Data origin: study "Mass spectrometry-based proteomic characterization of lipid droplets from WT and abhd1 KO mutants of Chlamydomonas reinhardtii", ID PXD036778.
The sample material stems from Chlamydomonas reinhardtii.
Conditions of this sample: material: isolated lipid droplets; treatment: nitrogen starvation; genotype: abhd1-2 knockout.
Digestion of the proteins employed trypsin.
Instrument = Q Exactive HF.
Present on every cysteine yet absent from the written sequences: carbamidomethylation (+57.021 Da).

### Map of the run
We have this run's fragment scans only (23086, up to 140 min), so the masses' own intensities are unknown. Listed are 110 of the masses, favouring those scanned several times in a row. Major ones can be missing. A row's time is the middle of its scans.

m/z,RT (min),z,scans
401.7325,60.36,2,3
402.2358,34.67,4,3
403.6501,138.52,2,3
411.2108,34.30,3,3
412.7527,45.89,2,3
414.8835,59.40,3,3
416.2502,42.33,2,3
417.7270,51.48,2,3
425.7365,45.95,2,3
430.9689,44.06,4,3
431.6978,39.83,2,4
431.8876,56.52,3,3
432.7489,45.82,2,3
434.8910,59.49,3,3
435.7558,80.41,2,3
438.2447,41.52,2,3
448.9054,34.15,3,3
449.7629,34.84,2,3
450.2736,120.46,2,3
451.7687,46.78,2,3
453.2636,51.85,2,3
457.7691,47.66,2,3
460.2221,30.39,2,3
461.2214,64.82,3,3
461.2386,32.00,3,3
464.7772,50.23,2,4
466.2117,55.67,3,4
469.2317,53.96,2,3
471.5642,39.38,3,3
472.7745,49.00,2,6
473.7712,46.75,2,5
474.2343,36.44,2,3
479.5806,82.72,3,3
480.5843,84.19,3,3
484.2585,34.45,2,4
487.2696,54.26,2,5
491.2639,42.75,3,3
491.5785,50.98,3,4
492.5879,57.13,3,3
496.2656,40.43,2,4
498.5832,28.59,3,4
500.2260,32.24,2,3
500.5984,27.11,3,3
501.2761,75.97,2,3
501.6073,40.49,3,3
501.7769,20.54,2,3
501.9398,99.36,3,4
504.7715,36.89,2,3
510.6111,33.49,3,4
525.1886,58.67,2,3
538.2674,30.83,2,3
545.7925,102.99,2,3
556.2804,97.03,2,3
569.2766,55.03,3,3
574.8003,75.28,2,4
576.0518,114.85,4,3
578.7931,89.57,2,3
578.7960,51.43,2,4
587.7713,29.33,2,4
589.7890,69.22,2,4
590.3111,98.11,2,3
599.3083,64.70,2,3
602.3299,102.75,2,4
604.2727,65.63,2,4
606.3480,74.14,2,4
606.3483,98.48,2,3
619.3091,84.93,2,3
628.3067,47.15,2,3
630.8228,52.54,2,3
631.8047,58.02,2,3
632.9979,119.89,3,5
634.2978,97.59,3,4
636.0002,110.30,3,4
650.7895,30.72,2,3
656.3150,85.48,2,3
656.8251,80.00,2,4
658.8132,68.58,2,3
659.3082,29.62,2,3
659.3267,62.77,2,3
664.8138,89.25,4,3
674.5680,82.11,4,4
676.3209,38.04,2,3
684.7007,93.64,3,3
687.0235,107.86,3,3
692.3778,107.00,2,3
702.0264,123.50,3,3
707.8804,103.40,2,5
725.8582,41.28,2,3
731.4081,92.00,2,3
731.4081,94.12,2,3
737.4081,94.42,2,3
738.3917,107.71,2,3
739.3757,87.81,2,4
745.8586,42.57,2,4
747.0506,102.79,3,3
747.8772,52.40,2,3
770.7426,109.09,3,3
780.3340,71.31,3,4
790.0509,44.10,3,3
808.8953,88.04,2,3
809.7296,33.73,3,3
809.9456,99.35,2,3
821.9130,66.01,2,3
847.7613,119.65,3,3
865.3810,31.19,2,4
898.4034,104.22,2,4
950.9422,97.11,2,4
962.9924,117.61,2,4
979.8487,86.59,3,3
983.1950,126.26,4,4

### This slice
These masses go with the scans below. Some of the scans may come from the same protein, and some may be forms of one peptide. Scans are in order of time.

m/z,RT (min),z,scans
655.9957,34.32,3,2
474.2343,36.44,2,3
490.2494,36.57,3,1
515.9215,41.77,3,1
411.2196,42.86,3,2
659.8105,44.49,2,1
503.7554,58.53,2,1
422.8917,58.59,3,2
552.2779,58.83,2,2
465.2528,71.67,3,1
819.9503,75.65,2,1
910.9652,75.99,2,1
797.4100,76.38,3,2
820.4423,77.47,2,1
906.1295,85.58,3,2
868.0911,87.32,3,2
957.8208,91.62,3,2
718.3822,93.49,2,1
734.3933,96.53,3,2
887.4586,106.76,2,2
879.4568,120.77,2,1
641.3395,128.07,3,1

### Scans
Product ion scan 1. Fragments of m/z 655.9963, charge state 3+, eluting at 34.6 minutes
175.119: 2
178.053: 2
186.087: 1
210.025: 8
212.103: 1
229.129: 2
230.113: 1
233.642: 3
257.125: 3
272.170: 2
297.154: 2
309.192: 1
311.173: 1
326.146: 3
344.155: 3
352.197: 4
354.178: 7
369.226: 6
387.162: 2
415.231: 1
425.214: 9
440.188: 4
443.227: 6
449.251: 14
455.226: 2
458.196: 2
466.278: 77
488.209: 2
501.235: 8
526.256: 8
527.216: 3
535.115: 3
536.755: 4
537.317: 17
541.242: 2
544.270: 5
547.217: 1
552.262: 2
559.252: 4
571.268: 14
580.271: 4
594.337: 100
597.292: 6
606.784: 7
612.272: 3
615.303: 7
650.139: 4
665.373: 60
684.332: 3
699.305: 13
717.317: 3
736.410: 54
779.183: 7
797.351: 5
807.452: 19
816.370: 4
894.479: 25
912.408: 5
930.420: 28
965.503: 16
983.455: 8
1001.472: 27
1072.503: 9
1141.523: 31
Peptide: AGGASVTASGGGGAASAAAGAPPPR
Certainty: 0.99
Explained peaks: y1 (175.12) | b3 (186.09) | int AAS-H2O (212.10) | a4 (229.13) | int AAS (230.11) | y4(2+) (233.64) | b4 (257.13) | y2 (272.17) | int AGAP (297.15) | b5-H2O (326.15) | b5 (344.16) | y3-NH3 (352.20) | y3 (369.23) | a6 (415.23) | b6-H2O (425.21) | b6 (443.23) | y4-NH3 (449.25) | y4 (466.28) | b7-H2O (526.26) | y5 (537.32) | b7 (544.27) | y6 (594.34) | b8-H2O (597.29) | b8 (615.30) | y7 (665.37) | b9-H2O (684.33) | y8 (736.41) | y9 (807.45) | b11 (816.37) | y10 (894.48) | b13-H2O (912.41) | b13 (930.42) | y11 (965.50) | b14-H2O (983.46) | b14 (1001.47) | b15 (1072.50) | b16-H2O (1141.52)

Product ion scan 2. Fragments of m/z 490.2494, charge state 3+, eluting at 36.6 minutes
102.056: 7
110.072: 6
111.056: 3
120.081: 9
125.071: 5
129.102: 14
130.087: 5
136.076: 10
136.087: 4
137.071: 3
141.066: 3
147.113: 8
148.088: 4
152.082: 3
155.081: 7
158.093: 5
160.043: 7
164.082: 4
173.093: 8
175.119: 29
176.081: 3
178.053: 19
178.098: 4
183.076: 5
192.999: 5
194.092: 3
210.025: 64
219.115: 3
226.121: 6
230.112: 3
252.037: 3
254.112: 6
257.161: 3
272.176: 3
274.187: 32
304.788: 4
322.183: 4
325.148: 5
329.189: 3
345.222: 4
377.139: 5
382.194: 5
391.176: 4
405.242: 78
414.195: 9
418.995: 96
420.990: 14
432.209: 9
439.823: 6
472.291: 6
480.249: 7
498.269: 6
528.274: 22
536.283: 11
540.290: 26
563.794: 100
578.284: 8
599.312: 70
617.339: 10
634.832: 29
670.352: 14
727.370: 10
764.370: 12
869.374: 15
Peptide: EAAAAMDLRHEVR
Certainty: 0.99
Explained peaks: a1 (102.06) | imm. H (110.07) | y1-NH3 (158.09) | a2 (173.09) | y1 (175.12) | b2-H2O (183.08) | b3-H2O (254.11) | y2-NH3 (257.16) | y2 (274.19) | b4-H2O (325.15) | y6(2+) (405.24) | b5 (414.20) | y8(2+) (528.27) | y4 (540.29) | y9(2+) (563.79) | y10(2+) (599.31) | y11(2+) (634.83) | y12(2+) (670.35)

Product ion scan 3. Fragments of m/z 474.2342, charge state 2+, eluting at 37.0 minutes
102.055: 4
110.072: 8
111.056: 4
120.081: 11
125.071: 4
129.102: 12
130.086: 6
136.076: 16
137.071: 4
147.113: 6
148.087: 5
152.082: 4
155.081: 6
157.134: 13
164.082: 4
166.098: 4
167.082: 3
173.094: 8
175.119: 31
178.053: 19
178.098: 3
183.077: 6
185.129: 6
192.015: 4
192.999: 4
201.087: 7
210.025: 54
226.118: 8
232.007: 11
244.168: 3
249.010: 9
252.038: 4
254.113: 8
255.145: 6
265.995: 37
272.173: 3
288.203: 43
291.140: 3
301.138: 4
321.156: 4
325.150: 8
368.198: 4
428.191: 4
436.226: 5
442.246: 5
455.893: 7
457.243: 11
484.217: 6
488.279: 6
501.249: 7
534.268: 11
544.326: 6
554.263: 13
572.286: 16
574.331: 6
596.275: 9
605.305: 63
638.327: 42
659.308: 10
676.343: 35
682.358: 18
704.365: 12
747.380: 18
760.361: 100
Peptide: EAAAAMDLR
Certainty: 0.99
Explained peaks: a1 (102.06) | a2 (173.09) | y1 (175.12) | b2-H2O (183.08) | b2 (201.09) | b3-H2O (254.11) | y2 (288.20) | b4-H2O (325.15) | y4 (534.27) | y5 (605.31) | y6-NH3 (659.31) | y6 (676.34) | y7 (747.38)

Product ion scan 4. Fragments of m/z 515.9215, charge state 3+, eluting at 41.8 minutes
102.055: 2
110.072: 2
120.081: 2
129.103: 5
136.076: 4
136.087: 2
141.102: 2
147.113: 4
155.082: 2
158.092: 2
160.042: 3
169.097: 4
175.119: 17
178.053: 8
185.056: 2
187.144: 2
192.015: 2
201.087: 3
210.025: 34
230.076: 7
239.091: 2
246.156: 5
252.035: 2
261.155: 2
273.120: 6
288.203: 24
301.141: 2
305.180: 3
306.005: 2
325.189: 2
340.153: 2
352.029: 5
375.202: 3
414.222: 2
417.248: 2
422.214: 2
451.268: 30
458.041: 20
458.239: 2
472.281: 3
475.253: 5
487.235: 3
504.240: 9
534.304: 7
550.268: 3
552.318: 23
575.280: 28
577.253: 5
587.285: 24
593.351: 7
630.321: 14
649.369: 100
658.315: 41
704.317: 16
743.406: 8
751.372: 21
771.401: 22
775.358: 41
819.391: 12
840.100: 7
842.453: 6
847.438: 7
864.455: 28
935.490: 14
Peptide: ARTEEALAEAEEAR
Certainty: 0.99
Explained peaks: imm. E (102.06) | y1-NH3 (158.09) | y1 (175.12) | y2 (246.16) | y3 (375.20) | b4 (458.24) | y4 (504.24) | y5 (575.28) | b5 (587.29) | a6 (630.32) | b6 (658.32) | y6 (704.32) | a7 (743.41) | b7 (771.40) | y7 (775.36) | b8 (842.45)

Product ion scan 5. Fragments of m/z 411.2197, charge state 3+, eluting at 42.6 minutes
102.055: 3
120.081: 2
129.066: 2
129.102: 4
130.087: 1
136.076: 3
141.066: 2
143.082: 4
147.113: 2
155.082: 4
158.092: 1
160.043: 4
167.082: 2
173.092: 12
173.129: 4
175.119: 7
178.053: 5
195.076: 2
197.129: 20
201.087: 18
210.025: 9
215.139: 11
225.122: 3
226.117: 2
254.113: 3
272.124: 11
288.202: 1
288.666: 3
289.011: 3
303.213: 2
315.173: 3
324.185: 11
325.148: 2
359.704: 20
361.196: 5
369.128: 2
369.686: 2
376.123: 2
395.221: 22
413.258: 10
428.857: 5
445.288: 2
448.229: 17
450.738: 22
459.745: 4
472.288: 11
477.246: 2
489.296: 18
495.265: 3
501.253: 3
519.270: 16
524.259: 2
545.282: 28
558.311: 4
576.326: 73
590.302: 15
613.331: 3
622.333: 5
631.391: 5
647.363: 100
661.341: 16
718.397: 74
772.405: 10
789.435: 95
Peptide: ELAEAAASWRK
Certainty: 0.99
Explained peaks: a1 (102.06) | y1-H2O (129.10) | y1-NH3 (130.09) | int AA (143.08) | y1 (147.11) | int AE-CO (173.09) | int AE (201.09) | a2 (215.14) | b2-H2O (225.12) | int AEA-H2O (254.11) | int AEA (272.12) | y4(2+) (288.67) | y2 (303.21) | y5(2+) (324.19) | y6(2+) (359.70) | y7(2+) (395.22) | y8-H2O(2+) (450.74) | y8(2+) (459.75) | y3 (489.30) | y9(2+) (495.27) | y4-H2O (558.31) | y4 (576.33) | y5 (647.36) | y6 (718.40) | y7-NH3 (772.41) | y7 (789.44)

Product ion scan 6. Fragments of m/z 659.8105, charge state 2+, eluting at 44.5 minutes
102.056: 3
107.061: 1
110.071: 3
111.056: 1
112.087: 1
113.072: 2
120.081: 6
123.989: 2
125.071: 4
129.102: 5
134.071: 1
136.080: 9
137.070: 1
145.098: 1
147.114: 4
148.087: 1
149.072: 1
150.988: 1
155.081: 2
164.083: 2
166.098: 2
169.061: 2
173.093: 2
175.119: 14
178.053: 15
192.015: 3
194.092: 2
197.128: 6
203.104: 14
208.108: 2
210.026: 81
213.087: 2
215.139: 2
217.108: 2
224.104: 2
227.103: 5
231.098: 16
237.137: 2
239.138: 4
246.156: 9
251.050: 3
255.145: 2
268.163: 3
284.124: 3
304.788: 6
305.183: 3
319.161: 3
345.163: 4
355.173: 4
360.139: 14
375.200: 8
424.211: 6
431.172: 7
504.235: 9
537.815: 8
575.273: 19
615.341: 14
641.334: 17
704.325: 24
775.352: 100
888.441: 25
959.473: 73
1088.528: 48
Relative to scan 4, this peptide measures about 227.14 Da lighter. The peaks in common include that scan's y1, y2, y3, y4, y5, y6 and y7. Moved by the same mass: that scan's b4 to 231.10 (b2 here), b5 to 360.14 (b3 here), b6 to 431.17 (b4 here).
Peptide: TEEALAEAEEAR
Certainty: 0.99
Explained peaks: imm. E (102.06) | imm. R-NH3 (112.09) | y1 (175.12) | a2 (203.10) | b2-H2O (213.09) | b2 (231.10) | y2 (246.16) | b3 (360.14) | y3 (375.20) | b4 (431.17) | y4 (504.24) | y5 (575.27) | y6 (704.33) | y7 (775.35) | y8 (888.44) | y9 (959.47) | y10 (1088.53)

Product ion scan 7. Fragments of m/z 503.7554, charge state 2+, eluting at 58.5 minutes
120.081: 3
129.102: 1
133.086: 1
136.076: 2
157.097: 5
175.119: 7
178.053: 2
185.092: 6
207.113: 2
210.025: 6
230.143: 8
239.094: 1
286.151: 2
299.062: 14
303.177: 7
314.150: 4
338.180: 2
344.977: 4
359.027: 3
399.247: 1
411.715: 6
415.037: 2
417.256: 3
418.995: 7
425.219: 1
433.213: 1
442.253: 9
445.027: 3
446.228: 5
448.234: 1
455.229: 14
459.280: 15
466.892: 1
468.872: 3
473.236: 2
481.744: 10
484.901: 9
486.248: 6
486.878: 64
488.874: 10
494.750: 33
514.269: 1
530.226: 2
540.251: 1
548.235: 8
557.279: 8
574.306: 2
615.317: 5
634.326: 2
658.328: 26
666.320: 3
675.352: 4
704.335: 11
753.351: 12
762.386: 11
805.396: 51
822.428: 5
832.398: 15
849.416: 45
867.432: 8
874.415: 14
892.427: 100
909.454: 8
Peptide: PSFTDRQR
Certainty: 0.99
Explained peaks: imm. F (120.08) | a2 (157.10) | y1 (175.12) | b2 (185.09) | y2-NH3 (286.15) | y2 (303.18) | b3-H2O (314.15) | y5(2+) (338.18) | y6(2+) (411.72) | b4 (433.21) | y3-NH3 (442.25) | y7-H2O(2+) (446.23) | y7(2+) (455.23) | y3 (459.28) | parent-H2O(2+) (494.75) | b5-H2O (530.23) | b5 (548.24) | y4-NH3 (557.28) | y4 (574.31) | y5-NH3 (658.33) | y5 (675.35) | b6 (704.34) | y6-NH3 (805.40) | y6 (822.43) | b7 (832.40) | y7-NH3 (892.43) | y7 (909.45)

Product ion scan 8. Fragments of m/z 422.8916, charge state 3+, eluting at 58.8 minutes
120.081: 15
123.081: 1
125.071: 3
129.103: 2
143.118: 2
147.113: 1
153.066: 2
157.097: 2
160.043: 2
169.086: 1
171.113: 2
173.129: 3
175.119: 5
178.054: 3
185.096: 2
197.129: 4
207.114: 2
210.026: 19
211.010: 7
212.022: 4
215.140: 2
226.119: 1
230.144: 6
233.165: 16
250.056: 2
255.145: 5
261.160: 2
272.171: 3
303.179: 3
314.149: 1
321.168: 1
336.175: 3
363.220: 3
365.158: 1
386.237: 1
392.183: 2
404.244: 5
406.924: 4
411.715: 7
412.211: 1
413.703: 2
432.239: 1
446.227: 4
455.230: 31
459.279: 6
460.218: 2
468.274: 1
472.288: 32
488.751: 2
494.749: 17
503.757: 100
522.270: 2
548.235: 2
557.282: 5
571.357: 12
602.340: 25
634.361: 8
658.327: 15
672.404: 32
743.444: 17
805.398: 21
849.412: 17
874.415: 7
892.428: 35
Relative to scan 7, the neutral mass is about 260.16 Da heavier. Recurring here: that scan's y1, y2, y3, y6(2+) and y7(2+).
Peptide: FLPSFTDRQR
Certainty: 0.99
Explained peaks: imm. F (120.08) | y1 (175.12) | y3(2+) (230.14) | a2 (233.17) | b2 (261.16) | y2 (303.18) | y8(3+) (336.18) | y6(2+) (411.72) | y7-H2O(2+) (446.23) | y7(2+) (455.23) | y3 (459.28) | y8-H2O(2+) (494.75) | y8(2+) (503.76) | int PSFTD (548.24) | y4-NH3 (557.28) | y5-NH3 (658.33) | y6-NH3 (805.40) | y7-NH3 (892.43)

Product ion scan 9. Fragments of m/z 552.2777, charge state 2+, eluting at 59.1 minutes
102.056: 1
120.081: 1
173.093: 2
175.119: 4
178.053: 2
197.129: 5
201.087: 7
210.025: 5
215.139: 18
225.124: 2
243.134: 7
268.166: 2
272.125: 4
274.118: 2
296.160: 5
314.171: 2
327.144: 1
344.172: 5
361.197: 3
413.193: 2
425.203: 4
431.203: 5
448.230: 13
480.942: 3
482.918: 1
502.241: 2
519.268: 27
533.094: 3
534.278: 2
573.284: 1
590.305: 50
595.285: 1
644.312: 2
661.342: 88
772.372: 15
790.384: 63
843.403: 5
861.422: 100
Compared with scan 5, this peptide measures about 128.10 Da lighter. Shifted by that mass: scan 5's y2 to 175.12 (y1 here), y3 to 361.20 (y2 here), y4 to 448.23 (y3 here), y5 to 519.27 (y4 here), y6 to 590.31 (y5 here).
Peptide: ELAEAAASWR
Certainty: 0.99
Explained peaks: a1 (102.06) | int AE-CO (173.09) | y1 (175.12) | int AE (201.09) | a2 (215.14) | b2-H2O (225.12) | b2 (243.13) | int AEA (272.13) | int SW (274.12) | b3-H2O (296.16) | b3 (314.17) | y2-NH3 (344.17) | y2 (361.20) | b4-H2O (425.20) | y3-NH3 (431.20) | y3 (448.23) | y4-NH3 (502.24) | y4 (519.27) | y5 (590.31) | y6-NH3 (644.31) | y6 (661.34) | y7-H2O (772.37) | y7 (790.38) | y8-H2O (843.40) | y8 (861.42)

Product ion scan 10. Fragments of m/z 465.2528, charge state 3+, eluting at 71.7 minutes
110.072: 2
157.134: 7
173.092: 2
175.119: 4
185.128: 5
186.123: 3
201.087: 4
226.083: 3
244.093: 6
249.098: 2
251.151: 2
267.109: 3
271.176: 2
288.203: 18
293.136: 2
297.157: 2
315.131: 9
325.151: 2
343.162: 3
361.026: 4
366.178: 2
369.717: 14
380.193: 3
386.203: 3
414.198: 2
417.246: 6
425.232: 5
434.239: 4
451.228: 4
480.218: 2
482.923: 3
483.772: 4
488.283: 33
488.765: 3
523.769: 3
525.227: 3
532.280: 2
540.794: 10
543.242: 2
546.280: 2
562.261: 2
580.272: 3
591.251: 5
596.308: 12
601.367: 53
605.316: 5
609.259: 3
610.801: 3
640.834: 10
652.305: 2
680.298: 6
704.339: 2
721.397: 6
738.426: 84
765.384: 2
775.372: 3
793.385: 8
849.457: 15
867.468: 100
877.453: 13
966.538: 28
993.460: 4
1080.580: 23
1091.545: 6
Peptide: LAENVEHLAELR
Certainty: 0.99
Explained peaks: imm. H (110.07) | a2 (157.13) | int AE-CO (173.09) | y1 (175.12) | b2 (185.13) | int AE (201.09) | int EN-H2O (226.08) | int EN (244.09) | int EH-H2O (249.10) | int HL (251.15) | int EH (267.11) | y2-NH3 (271.18) | y2 (288.20) | int AEN (315.13) | int ENV-H2O (325.15) | int ENV (343.16) | int VEH (366.18) | y6(2+) (369.72) | int EHL (380.19) | int AENV (414.20) | y3 (417.25) | y7-H2O(2+) (425.23) | y7(2+) (434.24) | int EHLA (451.23) | int NVEH (480.22) | y8(2+) (483.77) | y4 (488.28) | y9-NH3(2+) (532.28) | y9(2+) (540.79) | y10-H2O(2+) (596.31) | y5 (601.37) | y10(2+) (605.32) | y11(2+) (640.83) | y6-NH3 (721.40) | y6 (738.43) | a7 (765.38) | b7-H2O (775.37) | b7 (793.39) | y7-H2O (849.46) | y7 (867.47) | y8 (966.54) | y9 (1080.58)

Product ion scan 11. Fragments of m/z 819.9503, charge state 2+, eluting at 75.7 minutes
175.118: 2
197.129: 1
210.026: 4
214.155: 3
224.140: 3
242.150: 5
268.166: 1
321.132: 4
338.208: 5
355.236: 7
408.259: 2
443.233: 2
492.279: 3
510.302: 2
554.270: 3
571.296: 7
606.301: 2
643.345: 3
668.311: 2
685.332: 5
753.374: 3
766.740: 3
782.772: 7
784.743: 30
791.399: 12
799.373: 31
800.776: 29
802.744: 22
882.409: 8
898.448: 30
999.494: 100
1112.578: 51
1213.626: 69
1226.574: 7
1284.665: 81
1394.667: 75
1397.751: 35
Peptide: QLLATITVNNPNGQR
Certainty: 0.99
Explained peaks: y1 (175.12) | a2 (214.16) | b2-H2O (224.14) | b2 (242.15) | b3-NH3 (338.21) | b3 (355.24) | b4-H2O (408.26) | y5-NH3 (554.27) | y5 (571.30) | y6-NH3 (668.31) | y6 (685.33) | y7 (799.37) | y8 (898.45) | y9 (999.49) | y10 (1112.58) | y11 (1213.63) | y12 (1284.67) | y13 (1397.75)

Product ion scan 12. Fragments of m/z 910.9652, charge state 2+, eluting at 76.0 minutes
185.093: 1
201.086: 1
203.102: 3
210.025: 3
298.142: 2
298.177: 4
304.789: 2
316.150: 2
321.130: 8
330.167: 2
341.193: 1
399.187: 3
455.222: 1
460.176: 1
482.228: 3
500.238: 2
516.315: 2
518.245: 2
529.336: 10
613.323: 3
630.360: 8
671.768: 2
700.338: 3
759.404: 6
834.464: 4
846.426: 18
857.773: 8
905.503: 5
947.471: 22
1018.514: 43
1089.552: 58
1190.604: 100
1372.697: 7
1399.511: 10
Peptide: TTLDSLTAATSENQQLK
Certainty: 0.99
Explained peaks: b2-H2O (185.09) | b2 (203.10) | int LDS-H2O (298.14) | b3-H2O (298.18) | int LDS (316.15) | int TLD (330.17) | b5-H2O (500.24) | y4 (516.32) | b5 (518.25) | b6-H2O (613.32) | y5 (630.36) | y6 (759.40) | y7 (846.43) | y8 (947.47) | y9 (1018.51) | y10 (1089.55) | y11 (1190.60) | y13-H2O (1372.70)

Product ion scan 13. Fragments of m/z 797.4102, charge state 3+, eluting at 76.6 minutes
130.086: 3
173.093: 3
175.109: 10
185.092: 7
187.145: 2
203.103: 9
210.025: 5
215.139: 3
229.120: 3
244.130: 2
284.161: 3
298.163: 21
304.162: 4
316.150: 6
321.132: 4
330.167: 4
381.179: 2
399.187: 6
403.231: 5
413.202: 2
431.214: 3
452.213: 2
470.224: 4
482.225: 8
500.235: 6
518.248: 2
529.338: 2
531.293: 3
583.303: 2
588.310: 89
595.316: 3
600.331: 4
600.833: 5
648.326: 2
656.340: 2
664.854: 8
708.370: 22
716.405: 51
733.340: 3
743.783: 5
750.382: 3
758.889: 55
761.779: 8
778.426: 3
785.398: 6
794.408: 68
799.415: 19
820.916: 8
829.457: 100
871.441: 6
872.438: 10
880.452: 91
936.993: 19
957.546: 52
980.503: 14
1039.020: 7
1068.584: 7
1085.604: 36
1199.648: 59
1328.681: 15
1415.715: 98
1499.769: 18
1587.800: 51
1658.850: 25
Against scan 12, this peptide measures about 569.29 Da heavier. Shared peaks include scan 12's b2 and b5. Shifted by that mass: scan 12's y4 to 1085.60 (y9 here), y5 to 1199.65 (y10 here), y6 to 1328.68 (y11 here), y7 to 1415.72 (y12 here), y9 to 1587.80 (y14 here).
Peptide: TTLDSLTAATSENQQLKGQVER
Certainty: 0.99
Explained peaks: int TA (173.09) | a2 (175.11) | b2-H2O (185.09) | int TL-CO (187.15) | b2 (203.10) | int TL (215.14) | int LD (229.12) | int TAA (244.13) | y2 (304.16) | int LDS (316.15) | int TLD (330.17) | y3 (403.23) | b4-H2O (413.20) | b4 (431.21) | b5-H2O (500.24) | b5 (518.25) | y4 (531.29) | y5 (588.31) | y10(2+) (600.33) | y10(2+) M+1 (600.83) | y11-NH3(2+) (656.34) | y11(2+) (664.85) | y12(2+) (708.37) | y6 (716.41) | y13-NH3(2+) (750.38) | y13(2+) (758.89) | b8-H2O (785.40) | y14(2+) (794.41) | y15-H2O(2+) (820.92) | y16-H2O(2+) (871.44) | y16(2+) (880.45) | y17(2+) (936.99) | y8 (957.55) | y18(2+) (980.50) | y9-NH3 (1068.58) | y9 (1085.60) | y10 (1199.65) | y11 (1328.68) | y12 (1415.72) | y14 (1587.80) | y15 (1658.85)

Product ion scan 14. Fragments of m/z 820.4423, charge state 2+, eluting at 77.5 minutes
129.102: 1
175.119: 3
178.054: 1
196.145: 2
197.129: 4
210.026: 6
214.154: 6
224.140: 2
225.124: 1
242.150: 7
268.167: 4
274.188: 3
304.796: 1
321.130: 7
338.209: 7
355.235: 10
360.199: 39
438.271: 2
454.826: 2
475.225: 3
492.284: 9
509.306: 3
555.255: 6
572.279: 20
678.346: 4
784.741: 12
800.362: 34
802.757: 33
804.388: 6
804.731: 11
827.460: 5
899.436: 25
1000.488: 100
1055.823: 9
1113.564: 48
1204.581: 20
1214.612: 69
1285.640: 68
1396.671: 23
Relative to scan 11, the neutral mass is about 0.98 Da heavier. Shared peaks include that scan's b2, b3 and y1. Moved by the same mass: scan 11's y5 to 572.28, y7 to 800.36, y8 to 899.44, y9 to 1000.49, y10 to 1113.56.
Peptide: QLLATITVNNPN[Deamidated]GQR
Certainty: 0.99
Explained peaks: y1 (175.12) | a2 (214.15) | b2-H2O (224.14) | b2-NH3 (225.12) | b2 (242.15) | b3-NH3 (338.21) | b3 (355.24) | y3 (360.20) | y4 (475.23) | b5-H2O (509.31) | y5-NH3 (555.26) | y5 (572.28) | y7 (800.36) | y8 (899.44) | y9 (1000.49) | y10 (1113.56) | y11 (1214.61) | y12 (1285.64)

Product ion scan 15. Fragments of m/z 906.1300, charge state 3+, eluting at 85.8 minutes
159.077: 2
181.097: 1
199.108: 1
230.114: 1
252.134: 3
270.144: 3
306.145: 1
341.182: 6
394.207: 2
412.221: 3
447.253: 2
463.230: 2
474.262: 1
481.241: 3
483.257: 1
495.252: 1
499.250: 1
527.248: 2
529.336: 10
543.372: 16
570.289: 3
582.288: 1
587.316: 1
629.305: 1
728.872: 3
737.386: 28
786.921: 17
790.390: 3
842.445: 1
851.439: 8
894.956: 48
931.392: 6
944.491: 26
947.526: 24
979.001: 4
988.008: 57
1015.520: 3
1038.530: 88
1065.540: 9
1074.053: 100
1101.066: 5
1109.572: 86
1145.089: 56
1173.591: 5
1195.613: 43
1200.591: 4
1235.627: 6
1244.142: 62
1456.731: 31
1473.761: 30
Peptide: SAAPTAAATSVSEVPSVAGDSTTDVRLR
Certainty: 0.99
Explained peaks: b2 (159.08) | int PT-H2O (181.10) | int PT (199.11) | b3 (230.11) | int APT-H2O (252.13) | int APT (270.14) | int AAPT (341.18) | int PTAAA (412.22) | y8(2+) (474.26) | b6-H2O (481.24) | b6 (499.25) | int PSVAGD (527.25) | y4 (543.37) | b7 (570.29) | y14-NH3(2+) (728.87) | y14(2+) (737.39) | y15(2+) (786.92) | y16-H2O(2+) (842.45) | y16(2+) (851.44) | y17(2+) (894.96) | y18(2+) (944.49) | y8 (947.53) | y19-H2O(2+) (979.00) | y19(2+) (988.01) | y20(2+) (1038.53) | y21-NH3(2+) (1065.54) | y21(2+) (1074.05) | y22-NH3(2+) (1101.07) | y22(2+) (1109.57) | y23(2+) (1145.09) | y11-NH3 (1173.59) | y24(2+) (1195.61) | y25-NH3(2+) (1235.63) | y25(2+) (1244.14) | y14-NH3 (1456.73) | y14 (1473.76)

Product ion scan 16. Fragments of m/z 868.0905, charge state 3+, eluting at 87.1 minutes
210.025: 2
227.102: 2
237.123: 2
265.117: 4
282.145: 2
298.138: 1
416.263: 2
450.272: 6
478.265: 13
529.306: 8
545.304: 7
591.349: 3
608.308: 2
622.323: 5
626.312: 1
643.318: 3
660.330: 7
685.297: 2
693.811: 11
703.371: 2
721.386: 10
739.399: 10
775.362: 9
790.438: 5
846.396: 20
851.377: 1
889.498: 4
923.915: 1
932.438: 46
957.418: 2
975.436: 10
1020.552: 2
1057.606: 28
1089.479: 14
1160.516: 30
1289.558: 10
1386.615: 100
Peptide: VTIEGPAAPPSPVPEANEADDEAVAR
Certainty: 0.90
Explained peaks: int PE (227.10) | int PPS (282.15) | int PEA (298.14) | y4 (416.26) | int PPSPV (478.27) | y5 (545.30) | int PVPEAN (608.31) | y6 (660.33) | y13-NH3(2+) (685.30) | y13(2+) (693.81) | b8-H2O (721.39) | b8 (739.40) | y7 (775.36) | y8 (846.40) | y18-NH3(2+) (923.92) | y18(2+) (932.44) | y9-H2O (957.42) | y9 (975.44) | y10 (1089.48) | y11 (1160.52) | y12 (1289.56) | y13 (1386.62)

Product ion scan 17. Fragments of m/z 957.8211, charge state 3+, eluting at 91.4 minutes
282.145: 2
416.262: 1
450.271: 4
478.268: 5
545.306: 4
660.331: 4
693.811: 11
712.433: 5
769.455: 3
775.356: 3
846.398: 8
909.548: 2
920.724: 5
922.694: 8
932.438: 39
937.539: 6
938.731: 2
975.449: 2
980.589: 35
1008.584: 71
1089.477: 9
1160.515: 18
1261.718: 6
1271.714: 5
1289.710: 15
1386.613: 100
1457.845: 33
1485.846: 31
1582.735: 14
Relative to scan 16, the neutral mass is about 269.19 Da heavier. Shared peaks include that scan's y7, y8, y9, y10, y11, y13, y13(2+) and y18(2+). Moved by the same mass: scan 16's b8 to 1008.58 (b10 here).
Peptide: LRVTIEGPAAPPSPVPEANEADDEAVAR
Certainty: 0.99
Explained peaks: int PPS (282.15) | y4 (416.26) | int PPSPV (478.27) | y5 (545.31) | y6 (660.33) | y13(2+) (693.81) | b6 (712.43) | b7 (769.46) | y7 (775.36) | y8 (846.40) | a9 (909.55) | y18(2+) (932.44) | b9 (937.54) | y9 (975.45) | a10 (980.59) | b10 (1008.58) | y10 (1089.48) | y11 (1160.52) | a13 (1261.72) | b13-H2O (1271.71) | b13 (1289.71) | y13 (1386.61) | a15 (1457.85) | b15 (1485.85) | y15 (1582.74)

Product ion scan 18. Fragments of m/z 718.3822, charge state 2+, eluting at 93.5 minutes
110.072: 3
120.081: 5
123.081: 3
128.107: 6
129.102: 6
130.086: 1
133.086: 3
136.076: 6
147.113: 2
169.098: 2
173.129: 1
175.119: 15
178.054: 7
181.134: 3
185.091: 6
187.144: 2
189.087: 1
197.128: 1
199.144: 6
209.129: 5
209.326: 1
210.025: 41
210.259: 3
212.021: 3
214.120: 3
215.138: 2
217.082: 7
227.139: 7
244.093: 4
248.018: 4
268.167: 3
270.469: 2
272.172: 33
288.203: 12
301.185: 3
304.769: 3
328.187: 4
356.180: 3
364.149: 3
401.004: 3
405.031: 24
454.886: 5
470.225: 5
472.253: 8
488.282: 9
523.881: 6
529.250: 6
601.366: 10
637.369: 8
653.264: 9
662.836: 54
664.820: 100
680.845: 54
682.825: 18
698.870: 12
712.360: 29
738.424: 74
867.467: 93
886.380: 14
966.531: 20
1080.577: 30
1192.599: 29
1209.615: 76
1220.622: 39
Against scan 10, the neutral mass is about 42.01 Da heavier. Recurring here: that scan's y1, y2, y4, y5, y6, y7, y8 and y9. Moved by the same mass: that scan's b2 to 227.14.
Peptide: [Acetyl]-LAENVEHLAELR
Certainty: 0.65
Explained peaks: imm. H (110.07) | a1 (128.11) | y1 (175.12) | a2 (199.14) | b2-H2O (209.13) | int NV (214.12) | b2 (227.14) | int EN (244.09) | y2 (288.20) | a3 (328.19) | b3 (356.18) | b4 (470.23) | y4 (488.28) | y5 (601.37) | y6 (738.42) | y7 (867.47) | y8 (966.53) | y9 (1080.58) | y10-NH3 (1192.60) | y10 (1209.62)

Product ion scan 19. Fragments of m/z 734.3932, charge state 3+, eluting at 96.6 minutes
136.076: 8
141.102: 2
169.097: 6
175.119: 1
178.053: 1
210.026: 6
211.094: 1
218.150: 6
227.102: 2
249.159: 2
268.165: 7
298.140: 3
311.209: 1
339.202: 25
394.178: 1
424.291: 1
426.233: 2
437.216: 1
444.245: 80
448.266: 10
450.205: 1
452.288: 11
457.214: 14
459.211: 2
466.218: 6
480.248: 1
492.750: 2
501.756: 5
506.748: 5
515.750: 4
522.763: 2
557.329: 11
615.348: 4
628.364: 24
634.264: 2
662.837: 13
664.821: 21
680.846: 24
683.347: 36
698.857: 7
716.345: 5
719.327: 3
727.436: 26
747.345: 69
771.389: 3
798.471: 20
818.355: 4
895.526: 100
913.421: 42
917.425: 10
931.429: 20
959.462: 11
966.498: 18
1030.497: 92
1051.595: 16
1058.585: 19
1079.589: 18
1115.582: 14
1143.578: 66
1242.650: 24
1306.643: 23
Peptide: LASRGM[Oxidation]DPSVLYPAVAIPEAK
Certainty: 0.99
Explained peaks: imm. Y (136.08) | int PA-CO (141.10) | int PA (169.10) | y2 (218.15) | int PE (227.10) | int PAV (268.17) | int PEA (298.14) | int PAVA (339.20) | y4-H2O (426.23) | y4 (444.25) | y9(2+) (448.27) | int PAVAI (452.29) | b9-H2O(2+) (457.21) | b9(2+) (466.22) | b10-H2O(2+) (506.75) | b10(2+) (515.75) | y5 (557.33) | y6 (628.36) | b7-CH4SO (683.35) | y7 (727.44) | b7 (747.35) | y8 (798.47) | y9 (895.53) | b9-H2O (913.42) | b9 (931.43) | b10-CH4SO (966.50) | b10 (1030.50) | y10 (1058.59) | b11-CH4SO (1079.59) | a11 (1115.58) | b11 (1143.58) | b12-CH4SO (1242.65) | b12 (1306.64)

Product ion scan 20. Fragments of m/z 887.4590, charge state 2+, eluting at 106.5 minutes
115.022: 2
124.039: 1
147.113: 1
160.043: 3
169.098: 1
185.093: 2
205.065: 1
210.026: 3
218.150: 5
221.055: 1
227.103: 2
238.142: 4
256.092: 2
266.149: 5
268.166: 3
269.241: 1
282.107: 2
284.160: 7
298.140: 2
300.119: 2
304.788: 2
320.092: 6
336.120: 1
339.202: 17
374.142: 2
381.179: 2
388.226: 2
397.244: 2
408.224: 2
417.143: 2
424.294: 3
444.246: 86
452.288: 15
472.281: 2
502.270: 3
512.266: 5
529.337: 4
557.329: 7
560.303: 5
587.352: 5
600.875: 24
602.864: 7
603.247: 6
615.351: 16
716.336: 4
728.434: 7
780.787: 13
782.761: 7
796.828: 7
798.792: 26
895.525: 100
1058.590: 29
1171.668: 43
Compared with scan 19, this peptide measures about 427.25 Da lighter. Shared peaks include that scan's y2, y4, y5, y9 and y10. Moved by the same mass: scan 19's b7 to 320.09 (b3 here), b10 to 603.25 (b6 here), b11 to 716.34 (b7 here).
Peptide: GM[Oxidation]DPSVLYPAVAIPEAK
Certainty: 0.99
Explained peaks: y1 (147.11) | int PA (169.10) | int PS (185.09) | b2 (205.07) | y2 (218.15) | int PE (227.10) | b3-CH4SO (256.09) | int PSV-H2O (266.15) | int PAV (268.17) | int DPS-H2O (282.11) | int PSV (284.16) | int PEA (298.14) | int DPS (300.12) | b3 (320.09) | int PAVA (339.20) | int PSVL (397.24) | b4 (417.14) | y4 (444.25) | int PAVAI (452.29) | y5 (557.33) | b6 (603.25) | b7 (716.34) | y9 (895.53) | y10 (1058.59) | y11 (1171.67)

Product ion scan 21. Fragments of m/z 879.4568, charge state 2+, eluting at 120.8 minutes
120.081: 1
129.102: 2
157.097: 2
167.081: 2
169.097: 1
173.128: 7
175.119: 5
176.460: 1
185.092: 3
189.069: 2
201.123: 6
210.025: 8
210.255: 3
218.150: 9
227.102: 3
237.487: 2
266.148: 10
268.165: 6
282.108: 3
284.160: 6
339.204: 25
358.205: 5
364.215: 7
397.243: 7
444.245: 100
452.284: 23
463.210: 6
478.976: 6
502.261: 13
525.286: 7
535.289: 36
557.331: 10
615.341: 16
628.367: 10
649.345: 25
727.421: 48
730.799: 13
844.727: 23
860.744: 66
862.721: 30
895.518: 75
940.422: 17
Against scan 20, the neutral mass is about 16.00 Da lighter. Shared peaks include scan 20's y2, y4, y5 and y9.
Peptide: GMDPSVLYPAVAIPEAK
Certainty: 0.90
Explained peaks: y1-H2O (129.10) | int PS-CO (157.10) | int PS-H2O (167.08) | int PA (169.10) | int PS (185.09) | b2 (189.07) | y2-NH3 (201.12) | y2 (218.15) | int PE (227.10) | int PSV-H2O (266.15) | int PAV (268.17) | int PSV (284.16) | int PAVA (339.20) | int PSVL (397.24) | y4 (444.25) | int PAVAI (452.28) | y5 (557.33) | y6 (628.37) | y7 (727.42) | y9 (895.52)

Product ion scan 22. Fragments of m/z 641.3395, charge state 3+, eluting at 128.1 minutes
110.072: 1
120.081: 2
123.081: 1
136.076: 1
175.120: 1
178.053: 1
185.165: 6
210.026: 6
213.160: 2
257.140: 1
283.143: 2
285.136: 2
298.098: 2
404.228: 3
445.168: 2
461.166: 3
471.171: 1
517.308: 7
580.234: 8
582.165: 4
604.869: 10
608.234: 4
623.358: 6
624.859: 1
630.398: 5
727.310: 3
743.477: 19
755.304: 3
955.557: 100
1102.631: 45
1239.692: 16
Peptide: VLFYCHFPDLLLTQR
Certainty: 0.99
Explained peaks: imm. H (110.07) | imm. F (120.08) | imm. Y (136.08) | y1 (175.12) | a2 (185.17) | b2 (213.16) | int HF-CO (257.14) | int HF (285.14) | int CH (298.10) | y3 (404.23) | int CHF (445.17) | int YCH (461.17) | int FYC (471.17) | y4 (517.31) | int FYCH (608.23) | y5 (630.40) | y6 (743.48) | y8 (955.56) | y9 (1102.63) | y10 (1239.69)

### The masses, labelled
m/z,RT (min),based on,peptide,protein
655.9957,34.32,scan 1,AGGASVTASGGGGAASAAAGAPPPR,"Alpha-1,3/1,6-mannosyltransferase ALG2 (A0A2K3E1V4)"
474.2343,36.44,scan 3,EAAAAMDLR,"Alpha-1,3/1,6-mannosyltransferase ALG2 (A0A2K3E1V4)"
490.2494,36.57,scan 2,EAAAAMDLRHEVR,"Alpha-1,3/1,6-mannosyltransferase ALG2 (A0A2K3E1V4)"
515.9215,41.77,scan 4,ARTEEALAEAEEAR,Uncharacterized protein (A0A2K3E2N9)
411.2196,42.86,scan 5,ELAEAAASWRK,"Alpha-1,3/1,6-mannosyltransferase ALG2 (A0A2K3E1V4)"
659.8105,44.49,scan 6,TEEALAEAEEAR,Uncharacterized protein (A0A2K3E2N9)
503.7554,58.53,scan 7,PSFTDRQR,"Alpha-1,3/1,6-mannosyltransferase ALG2 (A0A2K3E1V4)"
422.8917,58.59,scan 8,FLPSFTDRQR,"Alpha-1,3/1,6-mannosyltransferase ALG2 (A0A2K3E1V4)"
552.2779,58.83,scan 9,ELAEAAASWR,"Alpha-1,3/1,6-mannosyltransferase ALG2 (A0A2K3E1V4)"
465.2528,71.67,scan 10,LAENVEHLAELR,"Alpha-1,3/1,6-mannosyltransferase ALG2 (A0A2K3E1V4)"
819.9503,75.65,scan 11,QLLATITVNNPNGQR,Uncharacterized protein (A8IWT7)
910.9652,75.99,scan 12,TTLDSLTAATSENQQLK,Uncharacterized protein (A8IWT7)
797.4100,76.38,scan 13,TTLDSLTAATSENQQLKGQVER,Uncharacterized protein (A8IWT7)
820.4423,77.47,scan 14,QLLATITVNNPN[Deamidated]GQR,Uncharacterized protein (A8IWT7)
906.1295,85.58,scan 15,SAAPTAAATSVSEVPSVAGDSTTDVRLR,Uncharacterized protein (A8IWT7)
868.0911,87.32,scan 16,VTIEGPAAPPSPVPEANEADDEAVAR,Uncharacterized protein (A8IWT7)
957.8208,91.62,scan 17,LRVTIEGPAAPPSPVPEANEADDEAVAR,Uncharacterized protein (A8IWT7)
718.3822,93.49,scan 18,[Acetyl]-LAENVEHLAELR (uncertain),"Alpha-1,3/1,6-mannosyltransferase ALG2 (A0A2K3E1V4), if the peptide is right"
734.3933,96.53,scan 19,LASRGM[Oxidation]DPSVLYPAVAIPEAK,"Alpha-1,3/1,6-mannosyltransferase ALG2 (A0A2K3E1V4)"
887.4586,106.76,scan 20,GM[Oxidation]DPSVLYPAVAIPEAK,"Alpha-1,3/1,6-mannosyltransferase ALG2 (A0A2K3E1V4)"
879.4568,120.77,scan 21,GMDPSVLYPAVAIPEAK,"Alpha-1,3/1,6-mannosyltransferase ALG2 (A0A2K3E1V4)"
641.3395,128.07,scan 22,VLFYCHFPDLLLTQR,"Alpha-1,3/1,6-mannosyltransferase ALG2 (A0A2K3E1V4)"

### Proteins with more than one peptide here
- Scans 1, 2, 3, 5, 7, 8, 9, 10, 19, 20, 21 and 22: 11 peptides of Alpha-1,3/1,6-mannosyltransferase ALG2 (CHLRE_02g095147v5, A0A2K3E1V4). These scans cover residues 132-146, 190-221, 264-288 and 299-333 of its 471 residues. Scan 18 may belong here too.
- Scans 4 and 6: 2 peptides of Uncharacterized protein (CHLRE_02g106300v5, A0A2K3E2N9). These scans cover residues 271-284 of its 337 residues.
- Scans 11, 12, 13, 14, 15, 16 and 17: 6 peptides of Uncharacterized protein (CHLRE_03g196900v5, A8IWT7). These scans cover residues 25-39 and 121-198 of its 257 residues.